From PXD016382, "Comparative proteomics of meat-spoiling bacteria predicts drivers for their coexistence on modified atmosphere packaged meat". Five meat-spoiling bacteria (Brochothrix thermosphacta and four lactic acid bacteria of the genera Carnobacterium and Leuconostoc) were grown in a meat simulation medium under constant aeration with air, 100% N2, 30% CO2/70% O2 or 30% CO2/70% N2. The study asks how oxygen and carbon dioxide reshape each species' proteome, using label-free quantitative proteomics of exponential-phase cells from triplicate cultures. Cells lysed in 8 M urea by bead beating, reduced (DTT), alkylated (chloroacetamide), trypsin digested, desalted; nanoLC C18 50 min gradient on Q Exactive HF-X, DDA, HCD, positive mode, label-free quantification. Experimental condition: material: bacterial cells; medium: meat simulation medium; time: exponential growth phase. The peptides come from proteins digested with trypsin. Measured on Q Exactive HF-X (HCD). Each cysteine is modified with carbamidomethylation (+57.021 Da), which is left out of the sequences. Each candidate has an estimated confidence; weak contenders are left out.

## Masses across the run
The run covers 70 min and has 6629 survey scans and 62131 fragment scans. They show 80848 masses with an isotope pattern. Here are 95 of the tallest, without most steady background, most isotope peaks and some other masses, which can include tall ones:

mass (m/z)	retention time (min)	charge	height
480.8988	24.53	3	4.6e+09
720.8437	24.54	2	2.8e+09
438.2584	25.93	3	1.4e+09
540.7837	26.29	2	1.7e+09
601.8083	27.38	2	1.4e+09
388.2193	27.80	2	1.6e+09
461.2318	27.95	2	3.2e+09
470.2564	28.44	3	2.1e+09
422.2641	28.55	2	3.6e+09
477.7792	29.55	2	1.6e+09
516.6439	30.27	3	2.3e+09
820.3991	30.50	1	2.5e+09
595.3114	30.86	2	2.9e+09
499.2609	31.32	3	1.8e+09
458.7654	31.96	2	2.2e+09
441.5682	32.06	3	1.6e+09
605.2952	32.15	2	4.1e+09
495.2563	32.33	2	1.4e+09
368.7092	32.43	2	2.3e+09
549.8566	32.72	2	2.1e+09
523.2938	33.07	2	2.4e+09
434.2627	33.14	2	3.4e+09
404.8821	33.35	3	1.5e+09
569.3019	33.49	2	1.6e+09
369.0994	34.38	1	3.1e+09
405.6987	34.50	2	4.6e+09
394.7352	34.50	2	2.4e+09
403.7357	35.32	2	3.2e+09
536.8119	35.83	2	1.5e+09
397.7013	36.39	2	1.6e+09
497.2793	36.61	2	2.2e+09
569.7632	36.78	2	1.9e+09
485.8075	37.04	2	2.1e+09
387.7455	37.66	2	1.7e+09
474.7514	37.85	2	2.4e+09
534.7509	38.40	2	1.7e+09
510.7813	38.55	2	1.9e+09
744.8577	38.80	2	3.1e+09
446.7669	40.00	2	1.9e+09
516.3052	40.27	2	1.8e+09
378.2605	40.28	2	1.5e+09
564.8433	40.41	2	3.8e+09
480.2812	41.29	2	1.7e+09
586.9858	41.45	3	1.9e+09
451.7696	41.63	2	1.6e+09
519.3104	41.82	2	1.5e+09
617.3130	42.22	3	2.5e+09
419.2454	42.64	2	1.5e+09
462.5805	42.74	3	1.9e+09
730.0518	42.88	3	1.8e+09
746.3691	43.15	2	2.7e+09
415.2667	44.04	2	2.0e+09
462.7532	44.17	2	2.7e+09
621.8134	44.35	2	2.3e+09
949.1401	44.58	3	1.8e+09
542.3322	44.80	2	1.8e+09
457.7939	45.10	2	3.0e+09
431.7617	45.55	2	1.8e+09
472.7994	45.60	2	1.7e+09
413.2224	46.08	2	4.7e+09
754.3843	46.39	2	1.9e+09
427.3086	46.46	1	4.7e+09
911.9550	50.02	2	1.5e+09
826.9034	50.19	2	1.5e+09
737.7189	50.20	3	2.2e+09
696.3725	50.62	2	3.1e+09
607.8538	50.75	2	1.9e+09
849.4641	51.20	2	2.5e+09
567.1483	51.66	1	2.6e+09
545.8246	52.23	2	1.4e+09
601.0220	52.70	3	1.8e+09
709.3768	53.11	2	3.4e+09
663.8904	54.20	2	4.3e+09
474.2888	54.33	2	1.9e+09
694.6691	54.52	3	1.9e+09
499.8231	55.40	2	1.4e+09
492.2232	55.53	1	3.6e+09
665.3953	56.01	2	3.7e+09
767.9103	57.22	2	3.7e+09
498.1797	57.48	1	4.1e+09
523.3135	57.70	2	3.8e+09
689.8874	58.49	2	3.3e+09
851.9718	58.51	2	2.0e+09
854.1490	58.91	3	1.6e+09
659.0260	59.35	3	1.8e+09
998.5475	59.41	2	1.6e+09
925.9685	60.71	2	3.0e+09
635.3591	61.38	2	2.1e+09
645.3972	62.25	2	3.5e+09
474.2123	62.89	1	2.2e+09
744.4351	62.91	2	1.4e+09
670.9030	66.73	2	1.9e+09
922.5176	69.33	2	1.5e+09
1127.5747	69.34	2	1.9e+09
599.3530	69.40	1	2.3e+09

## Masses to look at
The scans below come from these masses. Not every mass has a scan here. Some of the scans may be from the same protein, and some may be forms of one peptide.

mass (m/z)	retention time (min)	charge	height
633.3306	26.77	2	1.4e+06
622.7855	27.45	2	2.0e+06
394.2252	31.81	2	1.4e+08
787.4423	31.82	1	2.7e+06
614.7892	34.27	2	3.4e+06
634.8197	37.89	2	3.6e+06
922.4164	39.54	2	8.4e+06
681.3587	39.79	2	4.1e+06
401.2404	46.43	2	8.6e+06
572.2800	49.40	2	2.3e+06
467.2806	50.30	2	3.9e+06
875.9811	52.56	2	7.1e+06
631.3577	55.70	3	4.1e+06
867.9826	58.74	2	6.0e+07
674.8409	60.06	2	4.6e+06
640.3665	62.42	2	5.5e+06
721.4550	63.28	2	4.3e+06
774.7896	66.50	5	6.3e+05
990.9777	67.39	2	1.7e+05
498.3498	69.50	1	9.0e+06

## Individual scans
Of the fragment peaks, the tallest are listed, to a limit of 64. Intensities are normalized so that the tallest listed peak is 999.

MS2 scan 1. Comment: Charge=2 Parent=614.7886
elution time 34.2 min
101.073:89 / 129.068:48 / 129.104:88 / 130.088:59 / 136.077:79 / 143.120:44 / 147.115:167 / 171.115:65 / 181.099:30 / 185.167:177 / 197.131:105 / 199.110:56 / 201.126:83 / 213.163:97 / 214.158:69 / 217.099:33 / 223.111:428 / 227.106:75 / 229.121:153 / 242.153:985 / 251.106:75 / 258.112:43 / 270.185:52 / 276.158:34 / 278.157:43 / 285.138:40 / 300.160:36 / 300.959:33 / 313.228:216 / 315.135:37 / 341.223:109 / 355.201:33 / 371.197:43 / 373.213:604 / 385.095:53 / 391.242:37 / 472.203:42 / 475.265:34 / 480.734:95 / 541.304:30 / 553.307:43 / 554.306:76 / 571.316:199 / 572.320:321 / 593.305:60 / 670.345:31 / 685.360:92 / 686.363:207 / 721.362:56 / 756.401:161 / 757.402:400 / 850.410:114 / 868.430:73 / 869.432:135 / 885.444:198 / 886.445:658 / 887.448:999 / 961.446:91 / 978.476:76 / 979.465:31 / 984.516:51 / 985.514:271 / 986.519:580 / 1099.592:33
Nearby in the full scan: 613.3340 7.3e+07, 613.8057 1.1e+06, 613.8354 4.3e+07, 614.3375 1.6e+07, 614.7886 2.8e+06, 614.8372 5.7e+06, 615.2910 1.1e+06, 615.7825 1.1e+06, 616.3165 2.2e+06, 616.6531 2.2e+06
Annotation: 147.115 y1, 278.157 y2, 391.242 y3, 593.305 y5, 721.362 y6, 850.410 y7, 978.476 y8, 251.106 b2, 129.104 y1-H2O, 130.088 y1-NH3, 961.446 y8-NH3, 480.734 y8-H2O 2+, 223.111 a2, 101.073 imm Q, 136.077 imm Y
Candidates, best first: {"SYQEQSDLMK": "90%"}
Probable co-eluting peptide: AGLVEANPTPEK, 2+, precursor 613.33. Ions: 129.068 b2, 242.153 b3, 276.158 y2, 341.223 b4, 373.213 y3, 541.304 b6, 571.316 y5, 685.360 y6, 756.401 y7, 885.444 y8, 984.516 y9

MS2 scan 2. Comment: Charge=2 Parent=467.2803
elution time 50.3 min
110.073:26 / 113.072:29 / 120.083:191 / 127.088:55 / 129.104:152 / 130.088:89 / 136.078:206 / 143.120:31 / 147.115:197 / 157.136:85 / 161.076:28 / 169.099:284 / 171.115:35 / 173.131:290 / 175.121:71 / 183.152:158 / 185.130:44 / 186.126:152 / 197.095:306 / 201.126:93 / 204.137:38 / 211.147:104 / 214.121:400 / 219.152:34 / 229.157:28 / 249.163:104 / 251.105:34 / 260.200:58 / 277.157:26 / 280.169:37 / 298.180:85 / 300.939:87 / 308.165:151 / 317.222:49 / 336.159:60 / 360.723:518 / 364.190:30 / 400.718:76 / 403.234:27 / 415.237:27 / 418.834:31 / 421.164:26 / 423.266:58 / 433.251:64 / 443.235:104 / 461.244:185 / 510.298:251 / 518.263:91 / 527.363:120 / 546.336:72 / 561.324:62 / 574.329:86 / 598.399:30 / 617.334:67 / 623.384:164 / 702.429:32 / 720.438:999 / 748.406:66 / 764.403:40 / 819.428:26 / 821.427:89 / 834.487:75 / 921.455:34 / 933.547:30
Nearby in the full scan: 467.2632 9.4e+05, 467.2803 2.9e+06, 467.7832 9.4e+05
Annotation: 147.115 y1, 260.200 y2, 423.266 y3, 510.298 y4, 623.384 y5, 720.438 y6, 360.723 y6 2+, 834.487 y7, 214.121 b2, 129.104 y1-H2O, 130.088 y1-NH3, 702.429 y6-H2O, 197.095 b2-NH3, 186.126 a2, 933.547 precursor, 173.131 internal-LS-CO, 183.152 internal-PL-CO, 201.126 internal-LS, 211.147 internal-PL, 249.163 internal-YI-CO, 251.105 internal-SY, 277.157 internal-YI, 280.169 internal-PLS-H2O, 298.180 internal-PLS, 364.190 internal-LSY, 461.244 internal-PLSY, 574.329 internal-PLSYI, 136.078 imm Y
Candidates, best first: {"VNPLSYIK": "99%"}
Probable co-eluting peptide: LGFVDLDR, 2+, precursor 467.76. Ions: 171.115 b2, 175.121 y1, 403.234 y3, 518.263 y4, 617.334 y5, 764.403 y6, 821.427 y7

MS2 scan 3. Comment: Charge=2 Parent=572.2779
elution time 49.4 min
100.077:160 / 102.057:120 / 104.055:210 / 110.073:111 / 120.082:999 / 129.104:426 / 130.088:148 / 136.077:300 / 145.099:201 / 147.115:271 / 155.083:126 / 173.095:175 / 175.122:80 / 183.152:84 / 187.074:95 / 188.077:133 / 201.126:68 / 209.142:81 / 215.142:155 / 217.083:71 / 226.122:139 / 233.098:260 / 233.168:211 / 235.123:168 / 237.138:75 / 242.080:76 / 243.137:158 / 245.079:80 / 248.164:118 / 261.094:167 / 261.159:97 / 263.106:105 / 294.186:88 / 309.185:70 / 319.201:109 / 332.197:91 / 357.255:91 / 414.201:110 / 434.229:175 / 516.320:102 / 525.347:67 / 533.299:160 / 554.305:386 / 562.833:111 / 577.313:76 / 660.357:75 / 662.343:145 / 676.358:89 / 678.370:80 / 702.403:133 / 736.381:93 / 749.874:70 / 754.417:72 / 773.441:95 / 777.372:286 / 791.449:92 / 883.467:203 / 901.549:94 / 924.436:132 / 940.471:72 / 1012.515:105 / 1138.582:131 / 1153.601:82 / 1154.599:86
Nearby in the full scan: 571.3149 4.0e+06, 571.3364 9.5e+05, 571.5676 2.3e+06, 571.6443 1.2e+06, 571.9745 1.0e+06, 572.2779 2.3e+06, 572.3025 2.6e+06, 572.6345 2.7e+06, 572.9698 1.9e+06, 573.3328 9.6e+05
Annotation: 147.115 y1, 294.186 y2, 554.305 y4, 754.417 y6, 883.467 y7, 1012.515 y8, 261.094 b2, 129.104 y1-H2O, 130.088 y1-NH3, 233.098 a2, 102.057 imm E, 104.055 imm M, 120.082 imm F, 136.077 imm Y
Candidates, best first: {"MEESLPYFK": "90%"}
Probable co-eluting peptide: ATAPHVTLFDEVDATK, 3+, precursor 572.30. Ions: 173.095 b2, 248.164 y2, 319.201 y3, 434.229 y4, 533.299 y5, 577.313 b6, 662.343 y6, 678.370 b7, 777.372 y7, 791.449 b8, 1138.582 y10

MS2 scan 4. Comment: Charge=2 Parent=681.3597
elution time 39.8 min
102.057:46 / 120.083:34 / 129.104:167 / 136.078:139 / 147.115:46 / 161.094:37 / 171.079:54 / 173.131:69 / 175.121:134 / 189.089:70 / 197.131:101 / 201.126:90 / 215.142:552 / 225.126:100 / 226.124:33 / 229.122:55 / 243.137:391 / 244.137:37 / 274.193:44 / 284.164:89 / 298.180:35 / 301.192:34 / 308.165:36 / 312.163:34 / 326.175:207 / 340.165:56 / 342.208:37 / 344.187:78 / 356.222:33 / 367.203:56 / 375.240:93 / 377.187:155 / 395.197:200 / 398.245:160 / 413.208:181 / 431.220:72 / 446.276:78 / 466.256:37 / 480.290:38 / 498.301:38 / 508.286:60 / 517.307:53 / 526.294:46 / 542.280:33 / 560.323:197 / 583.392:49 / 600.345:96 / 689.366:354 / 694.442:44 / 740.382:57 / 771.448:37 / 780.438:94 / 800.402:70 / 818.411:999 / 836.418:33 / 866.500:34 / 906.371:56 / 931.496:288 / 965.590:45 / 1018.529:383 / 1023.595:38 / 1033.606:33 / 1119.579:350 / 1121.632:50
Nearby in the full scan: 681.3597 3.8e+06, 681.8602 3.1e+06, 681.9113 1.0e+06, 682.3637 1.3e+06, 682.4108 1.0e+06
Annotation: 175.121 y1, 274.193 y2, 375.240 y3, 446.276 y4, 560.323 y5, 689.366 y6, 818.411 y7, 931.496 y8, 466.256 y8 2+, 1018.529 y9, 1119.579 y10, 243.137 b2, 344.187 b3, 431.220 b4, 800.402 y7-H2O, 225.126 b2-H2O, 326.175 b3-H2O, 413.208 b4-H2O, 526.294 b5-H2O, 102.057 a1, 215.142 a2, 161.094 internal-TS-CO, 171.079 internal-TS-H2O, 173.131 internal-SI-CO, 189.089 internal-TS, 201.126 internal-SI
Candidates, best first: {"ELTSIEENATVR": "99%"}

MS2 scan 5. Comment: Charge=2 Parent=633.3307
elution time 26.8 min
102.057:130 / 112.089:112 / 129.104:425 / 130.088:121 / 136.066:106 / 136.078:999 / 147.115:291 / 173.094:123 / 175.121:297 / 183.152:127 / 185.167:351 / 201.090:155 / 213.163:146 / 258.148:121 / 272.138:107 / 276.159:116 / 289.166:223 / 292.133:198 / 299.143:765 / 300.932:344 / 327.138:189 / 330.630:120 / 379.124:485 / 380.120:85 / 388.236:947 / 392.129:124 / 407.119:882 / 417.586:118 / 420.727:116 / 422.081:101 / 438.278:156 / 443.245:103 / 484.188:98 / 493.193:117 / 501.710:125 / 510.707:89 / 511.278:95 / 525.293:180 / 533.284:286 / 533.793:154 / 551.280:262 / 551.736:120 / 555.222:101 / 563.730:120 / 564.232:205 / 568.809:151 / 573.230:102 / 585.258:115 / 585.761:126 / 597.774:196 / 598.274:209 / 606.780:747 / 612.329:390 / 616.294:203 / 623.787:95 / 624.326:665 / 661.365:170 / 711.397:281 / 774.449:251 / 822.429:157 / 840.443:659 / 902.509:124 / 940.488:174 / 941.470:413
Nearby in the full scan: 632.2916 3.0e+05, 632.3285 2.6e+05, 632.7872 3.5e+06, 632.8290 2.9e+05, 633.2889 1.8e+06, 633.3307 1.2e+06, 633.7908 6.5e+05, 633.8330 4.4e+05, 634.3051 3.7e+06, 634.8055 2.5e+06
Annotation: 147.115 y1, 276.159 y2, 661.365 y5, 774.449 y6, 902.509 y7, 533.284 y8 2+, 568.809 y9 2+, 201.090 b2, 129.104 y1-H2O, 130.088 y1-NH3, 258.148 y2-H2O, 443.245 y7-NH3 2+, 102.057 a1, 173.094 a2, 624.326 precursor-H2O 2+, 136.078 imm Y
Candidates, best first: {"EAYQLKQEEK": "95%"}

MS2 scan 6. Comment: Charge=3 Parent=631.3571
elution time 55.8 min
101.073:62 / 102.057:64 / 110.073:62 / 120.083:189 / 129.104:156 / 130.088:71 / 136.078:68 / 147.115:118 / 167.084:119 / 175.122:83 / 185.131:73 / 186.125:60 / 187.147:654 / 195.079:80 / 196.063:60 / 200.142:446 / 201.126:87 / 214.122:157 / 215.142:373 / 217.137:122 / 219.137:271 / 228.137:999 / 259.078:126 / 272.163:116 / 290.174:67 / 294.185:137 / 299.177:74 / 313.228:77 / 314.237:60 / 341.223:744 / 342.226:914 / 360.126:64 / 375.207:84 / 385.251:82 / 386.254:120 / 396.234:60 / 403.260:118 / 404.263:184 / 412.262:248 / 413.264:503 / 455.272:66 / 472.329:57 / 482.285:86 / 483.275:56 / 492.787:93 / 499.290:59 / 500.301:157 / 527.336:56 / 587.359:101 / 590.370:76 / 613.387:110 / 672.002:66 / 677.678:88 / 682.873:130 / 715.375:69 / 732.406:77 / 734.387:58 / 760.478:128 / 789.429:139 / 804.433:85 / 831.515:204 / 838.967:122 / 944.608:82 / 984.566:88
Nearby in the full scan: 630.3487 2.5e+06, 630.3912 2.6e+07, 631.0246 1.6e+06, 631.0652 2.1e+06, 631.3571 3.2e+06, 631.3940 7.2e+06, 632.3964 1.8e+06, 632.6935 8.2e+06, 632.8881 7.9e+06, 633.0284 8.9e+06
Annotation: 175.122 y1, 590.370 y5, 760.478 y7, 831.515 y8, 944.608 y9, 682.873 y13 2+, 732.406 y14 2+, 789.429 y15 2+, 838.967 y16 2+, 215.142 b2, 187.147 a2
Candidates, best first: {"TLVNVSDSMIAGIVTSKR with an M+1 precursor": "90%"}

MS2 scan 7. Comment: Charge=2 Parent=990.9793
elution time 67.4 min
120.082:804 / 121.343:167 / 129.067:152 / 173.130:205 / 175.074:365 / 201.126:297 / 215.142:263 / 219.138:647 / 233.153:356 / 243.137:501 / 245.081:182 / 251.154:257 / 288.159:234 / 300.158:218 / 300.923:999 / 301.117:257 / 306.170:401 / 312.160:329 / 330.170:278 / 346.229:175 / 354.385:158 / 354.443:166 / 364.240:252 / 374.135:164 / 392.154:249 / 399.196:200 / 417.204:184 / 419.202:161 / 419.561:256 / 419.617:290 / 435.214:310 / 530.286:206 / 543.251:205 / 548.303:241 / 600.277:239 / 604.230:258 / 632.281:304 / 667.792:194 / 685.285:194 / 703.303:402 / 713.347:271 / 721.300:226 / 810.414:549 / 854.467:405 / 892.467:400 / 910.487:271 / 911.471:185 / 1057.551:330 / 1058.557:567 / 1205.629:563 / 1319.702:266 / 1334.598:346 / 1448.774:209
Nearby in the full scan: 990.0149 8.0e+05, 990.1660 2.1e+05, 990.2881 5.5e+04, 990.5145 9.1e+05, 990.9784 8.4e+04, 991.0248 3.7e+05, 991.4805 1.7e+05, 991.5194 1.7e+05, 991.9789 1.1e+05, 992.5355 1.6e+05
Annotation: 219.138 y2, 306.170 y3, 435.214 y4, 548.303 y5, 392.154 b3, 1334.598 b12, 201.126 y2-H2O, 288.159 y3-H2O, 417.204 y4-H2O, 530.286 y5-H2O, 374.135 b3-H2O, 604.230 b5-H2O, 703.303 b6-H2O, 312.160 internal-ETV-H2O, 330.170 internal-ETV, 120.082 imm F
Candidates, best first: {"EFDETVLNDEAAVIESSI": "90%"}

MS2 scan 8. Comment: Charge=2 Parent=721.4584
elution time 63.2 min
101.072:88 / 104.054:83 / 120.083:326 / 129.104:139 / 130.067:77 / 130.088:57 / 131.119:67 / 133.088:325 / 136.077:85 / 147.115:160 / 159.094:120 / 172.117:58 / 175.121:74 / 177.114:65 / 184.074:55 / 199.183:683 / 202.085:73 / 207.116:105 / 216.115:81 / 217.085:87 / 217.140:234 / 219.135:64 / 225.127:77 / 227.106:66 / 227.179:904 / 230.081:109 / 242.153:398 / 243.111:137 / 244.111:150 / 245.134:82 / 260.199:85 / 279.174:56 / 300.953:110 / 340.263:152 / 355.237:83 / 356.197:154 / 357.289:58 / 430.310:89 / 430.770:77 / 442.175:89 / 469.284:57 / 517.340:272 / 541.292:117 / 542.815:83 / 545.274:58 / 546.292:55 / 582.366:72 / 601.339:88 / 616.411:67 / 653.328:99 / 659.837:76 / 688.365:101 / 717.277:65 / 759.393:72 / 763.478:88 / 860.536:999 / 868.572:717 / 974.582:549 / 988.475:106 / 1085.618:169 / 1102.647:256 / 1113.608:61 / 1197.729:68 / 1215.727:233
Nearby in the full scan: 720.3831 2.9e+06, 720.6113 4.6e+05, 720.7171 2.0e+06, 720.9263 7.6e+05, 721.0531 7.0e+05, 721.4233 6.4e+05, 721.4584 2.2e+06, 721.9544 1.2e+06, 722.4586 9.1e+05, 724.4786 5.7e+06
Annotation: 147.115 y1, 260.199 y2, 430.310 y4, 517.340 y5, 616.411 y6, 763.478 y7, 860.536 y8, 430.770 y8 2+, 974.582 y9, 1102.647 y10, 1215.727 y11, 227.179 b2, 340.263 b3, 582.366 b5, 129.104 y1-H2O, 130.088 y1-NH3, 1085.618 y10-NH3, 542.815 y10-H2O 2+, 1197.729 y11-H2O, 199.183 a2, 242.153 internal-LQ, 243.111 internal-QN, 355.237 internal-LLQ, 356.197 internal-LQN, 469.284 internal-LLQN, 601.339 internal-PFVSGL, 101.072 imm Q, 120.083 imm F
Candidates, best first: {"LLLQNPFVSGLIK": "90%"}

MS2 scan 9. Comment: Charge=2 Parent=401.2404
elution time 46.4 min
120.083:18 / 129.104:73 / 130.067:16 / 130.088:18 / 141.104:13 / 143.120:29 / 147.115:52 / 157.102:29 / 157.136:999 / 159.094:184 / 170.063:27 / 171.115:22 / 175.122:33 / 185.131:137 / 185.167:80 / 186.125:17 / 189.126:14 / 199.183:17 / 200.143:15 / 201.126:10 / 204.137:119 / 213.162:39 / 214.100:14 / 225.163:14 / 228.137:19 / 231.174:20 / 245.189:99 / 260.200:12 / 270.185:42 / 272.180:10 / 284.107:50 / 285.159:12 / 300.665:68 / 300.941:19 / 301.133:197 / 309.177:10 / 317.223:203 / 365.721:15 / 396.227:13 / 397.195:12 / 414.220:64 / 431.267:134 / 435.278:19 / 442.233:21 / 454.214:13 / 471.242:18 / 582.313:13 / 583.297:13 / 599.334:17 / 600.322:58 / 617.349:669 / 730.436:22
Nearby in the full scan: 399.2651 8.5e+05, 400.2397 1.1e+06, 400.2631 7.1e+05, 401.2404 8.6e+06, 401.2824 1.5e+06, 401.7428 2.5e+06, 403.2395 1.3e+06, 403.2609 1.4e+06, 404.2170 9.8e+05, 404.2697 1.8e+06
Annotation: 147.115 y1, 204.137 y2, 317.223 y3, 431.267 y4, 617.349 y5, 309.177 y5 2+, 730.436 y6, 365.721 y6 2+, 185.131 b2, 129.104 y1-H2O, 130.088 y1-NH3, 186.125 y2-H2O, 600.322 y5-NH3, 300.665 y5-NH3 2+, 157.136 a2, 143.120 internal-LG-CO, 171.115 internal-LG, 200.143 internal-NL-CO, 228.137 internal-NL, 285.159 internal-NLG, 301.133 internal-WN, 414.220 internal-IWN, 471.242 internal-WNLG, 159.094 imm W
Candidates, best first: {"AIWNLGK": "99%"}

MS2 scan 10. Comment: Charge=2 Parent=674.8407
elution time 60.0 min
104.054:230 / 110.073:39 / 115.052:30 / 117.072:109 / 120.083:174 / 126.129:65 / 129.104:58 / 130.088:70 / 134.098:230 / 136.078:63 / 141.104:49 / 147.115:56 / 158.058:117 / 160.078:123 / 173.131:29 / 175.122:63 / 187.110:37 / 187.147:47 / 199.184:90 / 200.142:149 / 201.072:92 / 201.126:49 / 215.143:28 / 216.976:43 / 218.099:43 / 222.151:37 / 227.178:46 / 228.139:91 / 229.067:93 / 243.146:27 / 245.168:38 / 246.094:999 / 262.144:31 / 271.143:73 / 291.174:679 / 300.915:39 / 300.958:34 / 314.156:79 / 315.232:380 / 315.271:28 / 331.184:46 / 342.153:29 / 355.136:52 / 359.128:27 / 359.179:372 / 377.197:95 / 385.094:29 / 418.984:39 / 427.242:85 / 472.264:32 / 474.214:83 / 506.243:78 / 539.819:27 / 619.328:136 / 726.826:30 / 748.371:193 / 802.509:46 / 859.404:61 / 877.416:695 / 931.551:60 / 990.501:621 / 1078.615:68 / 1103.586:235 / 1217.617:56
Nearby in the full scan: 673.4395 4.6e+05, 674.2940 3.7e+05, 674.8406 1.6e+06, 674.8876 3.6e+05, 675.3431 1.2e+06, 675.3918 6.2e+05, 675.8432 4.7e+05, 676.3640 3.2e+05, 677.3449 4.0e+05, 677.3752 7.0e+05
Annotation: no assignments
Candidates, best first: no confident match

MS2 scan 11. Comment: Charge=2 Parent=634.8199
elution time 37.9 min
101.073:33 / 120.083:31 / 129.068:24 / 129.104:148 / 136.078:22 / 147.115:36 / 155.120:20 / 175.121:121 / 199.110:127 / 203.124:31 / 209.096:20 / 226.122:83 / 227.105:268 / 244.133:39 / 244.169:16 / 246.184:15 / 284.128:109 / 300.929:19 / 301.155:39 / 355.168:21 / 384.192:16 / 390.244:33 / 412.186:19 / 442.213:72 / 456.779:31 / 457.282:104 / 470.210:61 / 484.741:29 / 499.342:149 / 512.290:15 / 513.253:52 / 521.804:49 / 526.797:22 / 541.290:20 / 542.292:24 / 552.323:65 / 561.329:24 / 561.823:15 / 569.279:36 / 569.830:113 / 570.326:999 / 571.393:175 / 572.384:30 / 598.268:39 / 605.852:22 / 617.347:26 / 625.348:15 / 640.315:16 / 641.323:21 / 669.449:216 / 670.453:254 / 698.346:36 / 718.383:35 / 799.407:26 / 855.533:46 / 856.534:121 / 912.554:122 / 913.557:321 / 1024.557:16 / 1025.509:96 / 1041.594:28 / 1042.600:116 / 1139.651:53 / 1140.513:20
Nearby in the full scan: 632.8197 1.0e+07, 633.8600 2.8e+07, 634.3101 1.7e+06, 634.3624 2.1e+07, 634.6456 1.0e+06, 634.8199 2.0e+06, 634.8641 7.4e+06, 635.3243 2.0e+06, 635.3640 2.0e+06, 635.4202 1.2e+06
Annotation: 147.115 y1, 512.290 y4, 641.323 y5, 698.346 y6, 799.407 y7, 1025.509 y9, 513.253 y9 2+, 1140.513 y10, 244.133 b2, 129.104 y1-H2O, 226.122 b2-H2O, 227.105 b2-NH3, 120.083 imm F
Candidates, best first: {"KDPETGEFFAK": "90%"}
Probable co-eluting peptide: GAPEGWVAPVKR, 2+, precursor 633.86. Ions: 129.068 b2, 175.121 y1, 412.186 b5, 499.342 y4, 598.268 b6, 669.449 y6, 912.554 y8, 1041.594 y9

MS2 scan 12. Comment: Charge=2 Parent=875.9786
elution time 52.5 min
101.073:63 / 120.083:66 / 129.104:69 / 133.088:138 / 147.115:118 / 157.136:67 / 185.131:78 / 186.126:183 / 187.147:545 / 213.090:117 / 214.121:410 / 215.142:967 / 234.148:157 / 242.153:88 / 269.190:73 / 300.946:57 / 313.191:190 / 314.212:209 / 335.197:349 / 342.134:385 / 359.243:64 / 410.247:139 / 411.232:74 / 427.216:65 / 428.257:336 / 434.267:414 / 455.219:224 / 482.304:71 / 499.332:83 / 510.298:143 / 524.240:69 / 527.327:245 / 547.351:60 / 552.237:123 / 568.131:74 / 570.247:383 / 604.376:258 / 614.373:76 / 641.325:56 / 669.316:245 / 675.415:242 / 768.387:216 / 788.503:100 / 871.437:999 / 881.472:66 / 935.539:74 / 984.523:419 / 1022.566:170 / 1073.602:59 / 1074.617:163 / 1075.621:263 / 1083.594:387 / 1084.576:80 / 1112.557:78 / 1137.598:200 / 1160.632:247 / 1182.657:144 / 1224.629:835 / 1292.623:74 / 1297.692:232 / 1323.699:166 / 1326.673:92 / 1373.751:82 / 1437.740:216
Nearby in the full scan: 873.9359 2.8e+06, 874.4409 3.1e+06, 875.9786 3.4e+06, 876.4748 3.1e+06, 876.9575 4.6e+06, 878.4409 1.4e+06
Annotation: 147.115 y1, 234.148 y2, 335.197 y3, 434.267 y4, 547.351 y5, 604.376 y6, 675.415 y7, 788.503 y8, 935.539 y9, 1022.566 y10, 1137.598 y11, 1224.629 y12, 1323.699 y13, 1437.740 y14, 215.142 b2, 314.212 b3, 428.257 b4, 527.327 b5, 129.104 y1-H2O, 1073.602 y11-CH4SO, 1160.632 y12-CH4SO, 1373.751 y14-CH4SO, 410.247 b4-H2O, 411.232 b4-NH3, 510.298 b5-NH3, 187.147 a2, 499.332 a5, 157.136 internal-IA-CO, 185.131 internal-IA, 186.126 internal-VN-CO, 214.121 internal-VN, 242.153 internal-IAG, 313.191 internal-VNV
Candidates, best first: {"TLVNVSDSM(+15.99)IAGIVTSK": "99%"}

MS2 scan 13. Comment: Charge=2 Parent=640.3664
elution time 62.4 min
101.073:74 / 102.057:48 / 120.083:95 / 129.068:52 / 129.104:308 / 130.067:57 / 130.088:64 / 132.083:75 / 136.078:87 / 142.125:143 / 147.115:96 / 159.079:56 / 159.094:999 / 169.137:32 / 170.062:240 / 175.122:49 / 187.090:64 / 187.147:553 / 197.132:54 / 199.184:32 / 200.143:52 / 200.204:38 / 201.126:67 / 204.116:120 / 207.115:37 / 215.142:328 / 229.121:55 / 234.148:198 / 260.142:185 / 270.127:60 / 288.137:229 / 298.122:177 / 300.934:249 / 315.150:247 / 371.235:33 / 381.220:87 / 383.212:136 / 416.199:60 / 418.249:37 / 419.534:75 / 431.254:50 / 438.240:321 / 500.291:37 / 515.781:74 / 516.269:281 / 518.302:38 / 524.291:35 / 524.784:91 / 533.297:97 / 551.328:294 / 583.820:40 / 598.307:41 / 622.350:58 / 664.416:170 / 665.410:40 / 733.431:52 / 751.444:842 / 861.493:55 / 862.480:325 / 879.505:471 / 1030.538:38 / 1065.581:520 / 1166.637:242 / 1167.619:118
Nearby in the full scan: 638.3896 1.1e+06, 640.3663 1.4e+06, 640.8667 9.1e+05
Annotation: 147.115 y1, 234.148 y2, 381.220 y3, 438.240 y4, 551.328 y5, 664.416 y6, 751.444 y7, 879.505 y8, 1065.581 y9, 533.297 y9 2+, 1166.637 y10, 583.820 y10 2+, 215.142 b2, 129.104 y1-H2O, 130.088 y1-NH3, 733.431 y7-H2O, 861.493 y8-H2O, 862.480 y8-NH3, 431.254 y8-H2O 2+, 524.291 y9-H2O 2+, 524.784 y9-NH3 2+, 197.132 b2-H2O, 383.212 b3-H2O, 598.307 b5-H2O, 187.147 a2, 201.126 internal-SL, 260.142 internal-TW-CO, 270.127 internal-TW-H2O, 288.137 internal-TW, 315.150 internal-WQ, 371.235 internal-SLLG, 416.199 internal-TWQ, 101.073 imm Q, 120.083 imm F, 159.094 imm W
Candidates, best first: {"ITWQSLLGFSK": "99%"}

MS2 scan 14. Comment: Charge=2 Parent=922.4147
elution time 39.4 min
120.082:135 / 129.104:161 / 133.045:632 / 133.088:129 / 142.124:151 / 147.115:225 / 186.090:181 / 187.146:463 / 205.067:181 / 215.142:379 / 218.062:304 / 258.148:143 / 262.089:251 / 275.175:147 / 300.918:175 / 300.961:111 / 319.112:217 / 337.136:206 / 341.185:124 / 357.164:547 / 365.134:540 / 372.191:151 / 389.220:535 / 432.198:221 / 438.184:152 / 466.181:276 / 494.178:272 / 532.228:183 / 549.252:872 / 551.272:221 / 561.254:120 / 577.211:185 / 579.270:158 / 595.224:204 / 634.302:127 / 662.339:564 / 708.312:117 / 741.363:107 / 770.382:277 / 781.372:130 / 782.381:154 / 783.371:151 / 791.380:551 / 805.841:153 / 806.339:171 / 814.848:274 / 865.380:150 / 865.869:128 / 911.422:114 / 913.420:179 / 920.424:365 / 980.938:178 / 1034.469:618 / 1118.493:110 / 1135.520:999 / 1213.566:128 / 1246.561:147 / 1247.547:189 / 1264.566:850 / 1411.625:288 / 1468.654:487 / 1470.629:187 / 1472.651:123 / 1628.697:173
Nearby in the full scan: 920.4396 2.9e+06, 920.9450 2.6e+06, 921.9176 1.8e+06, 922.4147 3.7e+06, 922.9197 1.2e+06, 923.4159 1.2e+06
Annotation: no assignments
Candidates, best first: unassigned

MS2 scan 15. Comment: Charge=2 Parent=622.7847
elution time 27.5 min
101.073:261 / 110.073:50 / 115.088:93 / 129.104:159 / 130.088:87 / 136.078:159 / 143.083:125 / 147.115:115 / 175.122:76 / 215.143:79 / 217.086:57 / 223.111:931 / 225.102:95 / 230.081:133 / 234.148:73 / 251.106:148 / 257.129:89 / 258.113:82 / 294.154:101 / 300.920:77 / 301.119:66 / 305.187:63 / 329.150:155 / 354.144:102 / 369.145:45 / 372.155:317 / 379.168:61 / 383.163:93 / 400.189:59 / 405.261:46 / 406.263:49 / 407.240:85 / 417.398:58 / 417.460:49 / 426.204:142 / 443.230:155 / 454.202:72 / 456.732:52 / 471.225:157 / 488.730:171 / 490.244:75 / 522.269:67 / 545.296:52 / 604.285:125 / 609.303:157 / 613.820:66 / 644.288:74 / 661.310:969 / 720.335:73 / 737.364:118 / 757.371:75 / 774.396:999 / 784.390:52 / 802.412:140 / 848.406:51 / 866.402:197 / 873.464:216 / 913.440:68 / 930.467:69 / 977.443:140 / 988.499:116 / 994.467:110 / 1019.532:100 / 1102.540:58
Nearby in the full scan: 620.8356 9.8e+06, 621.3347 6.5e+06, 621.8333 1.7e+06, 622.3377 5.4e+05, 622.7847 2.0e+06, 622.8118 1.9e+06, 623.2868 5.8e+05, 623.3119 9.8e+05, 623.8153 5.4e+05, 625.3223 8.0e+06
Relative to scan 1, this peptide measures about 15.99 Da heavier. Shared peaks include that scan's b2 and y1. Moved by the same mass: that scan's y2 to 294.154, y3 to 407.240, y5 to 609.303, y6 to 737.364, y7 to 866.402.
Annotation: 147.115 y1, 294.154 y2, 407.240 y3, 522.269 y4, 609.303 y5, 737.364 y6, 866.402 y7, 994.467 y8, 251.106 b2, 379.168 b3, 129.104 y1-H2O, 130.088 y1-NH3, 720.335 y6-NH3, 802.412 y7-CH4SO, 930.467 y8-CH4SO, 977.443 y8-NH3, 488.730 y8-H2O 2+, 223.111 a2, 101.073 imm Q, 136.078 imm Y
Candidates, best first: {"SYQEQSDLM(+15.99)K": "99%"}
Probable co-eluting peptide: AANDVIGNNSNR, 2+, precursor 622.81. Ions: 143.083 b2, 175.122 y1, 257.129 b3, 372.155 b4, 471.225 b5, 490.244 y4, 661.310 y6, 774.396 y7, 873.464 y8, 988.499 y9, 1102.540 y10

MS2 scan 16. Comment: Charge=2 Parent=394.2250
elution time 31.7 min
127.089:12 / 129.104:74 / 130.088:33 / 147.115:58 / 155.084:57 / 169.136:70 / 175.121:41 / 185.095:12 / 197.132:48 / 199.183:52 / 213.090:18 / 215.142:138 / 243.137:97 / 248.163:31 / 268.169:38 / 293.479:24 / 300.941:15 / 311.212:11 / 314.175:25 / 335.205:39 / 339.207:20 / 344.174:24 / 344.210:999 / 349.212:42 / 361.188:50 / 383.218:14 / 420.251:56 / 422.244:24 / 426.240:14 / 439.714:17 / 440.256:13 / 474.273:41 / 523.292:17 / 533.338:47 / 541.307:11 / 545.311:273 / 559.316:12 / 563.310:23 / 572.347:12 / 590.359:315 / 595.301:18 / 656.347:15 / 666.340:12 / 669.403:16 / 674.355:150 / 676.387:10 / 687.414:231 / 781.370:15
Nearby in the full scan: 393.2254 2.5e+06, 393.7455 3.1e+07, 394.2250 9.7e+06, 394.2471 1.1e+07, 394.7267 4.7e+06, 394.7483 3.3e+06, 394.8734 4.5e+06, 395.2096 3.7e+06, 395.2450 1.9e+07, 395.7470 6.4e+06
Annotation: 175.121 y1, 361.188 y3, 474.273 y4, 545.311 y5, 674.355 y6, 243.137 b2, 314.175 b3, 656.347 y6-H2O, 215.142 a2
Candidates, best first: {"IEALGER": "98%"}
Probable co-eluting peptide: VPGLATTK, 2+, precursor 393.75. Ions: 147.115 y1, 197.132 b2, 248.163 y2, 349.212 y3, 420.251 y4, 533.338 y5, 590.359 y6, 687.414 y7

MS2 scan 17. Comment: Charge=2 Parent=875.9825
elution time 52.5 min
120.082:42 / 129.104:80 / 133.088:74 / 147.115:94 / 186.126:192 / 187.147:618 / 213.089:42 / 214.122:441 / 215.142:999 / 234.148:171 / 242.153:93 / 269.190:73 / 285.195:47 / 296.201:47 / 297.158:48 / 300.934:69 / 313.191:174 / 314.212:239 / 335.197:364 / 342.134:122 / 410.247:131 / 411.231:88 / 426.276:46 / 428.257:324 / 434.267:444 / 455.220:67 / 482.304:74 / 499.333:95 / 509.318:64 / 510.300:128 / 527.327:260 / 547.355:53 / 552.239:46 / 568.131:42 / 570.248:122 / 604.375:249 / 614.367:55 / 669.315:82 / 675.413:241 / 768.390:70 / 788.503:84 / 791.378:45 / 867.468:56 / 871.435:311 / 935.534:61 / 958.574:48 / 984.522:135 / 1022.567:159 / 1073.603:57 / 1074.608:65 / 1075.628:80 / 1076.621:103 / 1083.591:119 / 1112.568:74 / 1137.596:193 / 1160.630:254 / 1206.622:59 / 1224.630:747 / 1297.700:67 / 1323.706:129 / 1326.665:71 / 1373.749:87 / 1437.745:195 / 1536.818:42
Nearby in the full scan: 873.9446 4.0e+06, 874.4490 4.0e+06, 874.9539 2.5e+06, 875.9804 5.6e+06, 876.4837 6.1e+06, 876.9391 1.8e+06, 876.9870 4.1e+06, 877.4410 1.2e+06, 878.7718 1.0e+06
The same precursor as scan 12 and at about the same time. The peaks in common include that scan's y7, y8, y9, y10, y11, y12, y13 and y14.
Annotation: 147.115 y1, 234.148 y2, 335.197 y3, 434.267 y4, 547.355 y5, 604.375 y6, 675.413 y7, 788.503 y8, 935.534 y9, 1022.567 y10, 1137.596 y11, 1224.630 y12, 1323.706 y13, 1437.745 y14, 1536.818 y15, 215.142 b2, 314.212 b3, 428.257 b4, 527.327 b5, 129.104 y1-H2O, 958.574 y10-CH4SO, 1073.603 y11-CH4SO, 1160.630 y12-CH4SO, 1206.622 y12-H2O, 1373.749 y14-CH4SO, 296.201 b3-H2O, 410.247 b4-H2O, 411.231 b4-NH3, 509.318 b5-H2O, 510.300 b5-NH3, 187.147 a2, 499.333 a5, 867.468 precursor-NH3 2+, 186.126 internal-VN-CO, 214.122 internal-VN, 242.153 internal-IAG, 313.191 internal-VNV, 426.276 internal-LVNV, 1074.608 y11-CH4SO iso1
Candidates, best first: {"TLVNVSDSM(+15.99)IAGIVTSK": "99%"}

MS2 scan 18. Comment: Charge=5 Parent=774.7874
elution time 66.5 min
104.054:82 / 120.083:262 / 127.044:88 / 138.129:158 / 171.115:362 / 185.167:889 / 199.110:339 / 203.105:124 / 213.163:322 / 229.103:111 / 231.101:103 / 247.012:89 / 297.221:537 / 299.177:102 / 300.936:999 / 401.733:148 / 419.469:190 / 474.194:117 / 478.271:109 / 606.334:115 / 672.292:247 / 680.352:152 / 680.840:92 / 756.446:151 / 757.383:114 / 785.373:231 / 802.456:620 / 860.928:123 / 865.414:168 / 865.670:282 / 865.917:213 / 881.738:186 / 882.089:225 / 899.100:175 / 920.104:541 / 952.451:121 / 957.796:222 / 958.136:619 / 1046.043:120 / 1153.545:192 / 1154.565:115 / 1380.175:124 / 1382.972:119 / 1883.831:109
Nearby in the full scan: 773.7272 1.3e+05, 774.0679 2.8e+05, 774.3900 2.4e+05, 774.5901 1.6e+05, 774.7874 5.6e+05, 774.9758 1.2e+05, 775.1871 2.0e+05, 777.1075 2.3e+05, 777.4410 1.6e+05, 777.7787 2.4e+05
Annotation: no assignments
Candidates, best first: no reliable match

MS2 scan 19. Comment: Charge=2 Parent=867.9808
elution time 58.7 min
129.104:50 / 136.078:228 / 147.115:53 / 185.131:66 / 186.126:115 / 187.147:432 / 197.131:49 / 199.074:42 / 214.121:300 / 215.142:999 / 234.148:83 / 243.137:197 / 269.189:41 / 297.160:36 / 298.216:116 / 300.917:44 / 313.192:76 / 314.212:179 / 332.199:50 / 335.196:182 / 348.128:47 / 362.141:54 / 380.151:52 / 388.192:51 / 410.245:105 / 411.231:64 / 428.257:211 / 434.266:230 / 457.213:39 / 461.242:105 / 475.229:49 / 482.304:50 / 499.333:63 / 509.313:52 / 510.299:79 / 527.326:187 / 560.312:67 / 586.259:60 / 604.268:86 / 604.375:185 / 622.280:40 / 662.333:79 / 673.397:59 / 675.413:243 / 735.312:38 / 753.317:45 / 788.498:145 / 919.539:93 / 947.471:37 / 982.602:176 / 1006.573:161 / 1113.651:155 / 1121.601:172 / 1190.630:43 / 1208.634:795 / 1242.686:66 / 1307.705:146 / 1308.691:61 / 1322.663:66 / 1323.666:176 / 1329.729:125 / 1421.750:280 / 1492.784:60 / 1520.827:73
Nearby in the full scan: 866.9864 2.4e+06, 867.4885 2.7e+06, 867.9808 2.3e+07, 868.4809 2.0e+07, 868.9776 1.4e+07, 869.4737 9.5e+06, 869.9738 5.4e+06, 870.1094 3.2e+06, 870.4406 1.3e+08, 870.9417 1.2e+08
Against scan 12, the neutral mass is about 16.00 Da lighter. Recurring here: scan 12's b5, y1, y2, y3, y4, y6, y7 and y8. Shifted by that mass: scan 12's y9 to 919.539, y10 to 1006.573, y11 to 1121.601, y12 to 1208.634, y13 to 1307.705.
Annotation: 147.115 y1, 234.148 y2, 335.196 y3, 434.266 y4, 604.375 y6, 675.413 y7, 788.498 y8, 919.539 y9, 1006.573 y10, 1121.601 y11, 1208.634 y12, 1307.705 y13, 1421.750 y14, 1520.827 y15, 215.142 b2, 314.212 b3, 428.257 b4, 527.326 b5, 947.471 b9, 129.104 y1-H2O, 1190.630 y12-H2O, 197.131 b2-H2O, 410.245 b4-H2O, 411.231 b4-NH3, 509.313 b5-H2O, 510.299 b5-NH3, 187.147 a2, 499.333 a5, 185.131 internal-IA, 186.126 internal-VN-CO, 214.121 internal-VN, 313.192 internal-VNV
Candidates, best first: {"TLVNVSDSMIAGIVTSK": "99%"}
Probable co-eluting peptide: EIYSEMLPVLVEGQK, 2+, precursor 867.96. Ions: 243.137 b2, 332.199 y3, 461.242 y4, 560.312 y5, 622.280 b5, 673.397 y6, 753.317 b6, 982.602 y9, 1113.651 y10, 1242.686 y11, 1329.729 y12, 1492.784 y13

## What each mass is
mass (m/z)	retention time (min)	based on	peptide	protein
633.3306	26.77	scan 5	EAYQLKQEEK	Tetratricopeptide repeat protein (A0AAW9JUD1)
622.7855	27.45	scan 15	SYQEQSDLM(+15.99)K	Tetratricopeptide repeat protein (A0AAW9JUD1)
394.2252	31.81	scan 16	IEALGER	L-cystine uptake protein TcyP (A0AAW9JPJ7)
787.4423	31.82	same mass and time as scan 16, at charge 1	IEALGER	L-cystine uptake protein TcyP (A0AAW9JPJ7)
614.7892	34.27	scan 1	SYQEQSDLMK	Tetratricopeptide repeat protein (A0AAW9JUD1)
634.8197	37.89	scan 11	KDPETGEFFAK	L-cystine uptake protein TcyP (A0AAW9JPJ7)
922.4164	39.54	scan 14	unknown	-
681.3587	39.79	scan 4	ELTSIEENATVR	Tetratricopeptide repeat protein (A0AAW9JUD1)
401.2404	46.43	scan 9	AIWNLGK	L-cystine uptake protein TcyP (A0AAW9JPJ7)
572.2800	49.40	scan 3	MEESLPYFK	Tetratricopeptide repeat protein (A0AAW9JUD1)
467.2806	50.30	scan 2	VNPLSYIK	L-cystine uptake protein TcyP (A0AAW9JPJ7)
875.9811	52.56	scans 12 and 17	TLVNVSDSM(+15.99)IAGIVTSK	L-cystine uptake protein TcyP (A0AAW9JPJ7)
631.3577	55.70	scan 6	TLVNVSDSMIAGIVTSKR with an M+1 precursor	L-cystine uptake protein TcyP (A0AAW9JPJ7)
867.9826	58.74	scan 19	TLVNVSDSMIAGIVTSK	L-cystine uptake protein TcyP (A0AAW9JPJ7)
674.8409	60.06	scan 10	unknown	-
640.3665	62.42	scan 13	ITWQSLLGFSK	Tetratricopeptide repeat protein (A0AAW9JUD1)
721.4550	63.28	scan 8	LLLQNPFVSGLIK	Tetratricopeptide repeat protein (A0AAW9JUD1)
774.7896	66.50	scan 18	unknown	-
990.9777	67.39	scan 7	EFDETVLNDEAAVIESSI	L-cystine uptake protein TcyP (A0AAW9JPJ7)
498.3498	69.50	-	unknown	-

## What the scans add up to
- Scans 1, 3, 4, 5, 8, 13 and 15: 6 peptides of Tetratricopeptide repeat protein (RAK27_06075, A0AAW9JUD1). These scans cover residues 27-45, 115-125, 153-162, 178-190 and 221-232 of its 319 residues.
- Scans 2, 6, 7, 9, 11, 12, 16, 17 and 19: 7 peptides of L-cystine uptake protein TcyP (RAK27_02330, A0AAW9JPJ7). These scans cover residues 148-154, 207-217, 256-262, 287-294, 426-443 and 446-463 of its 463 residues.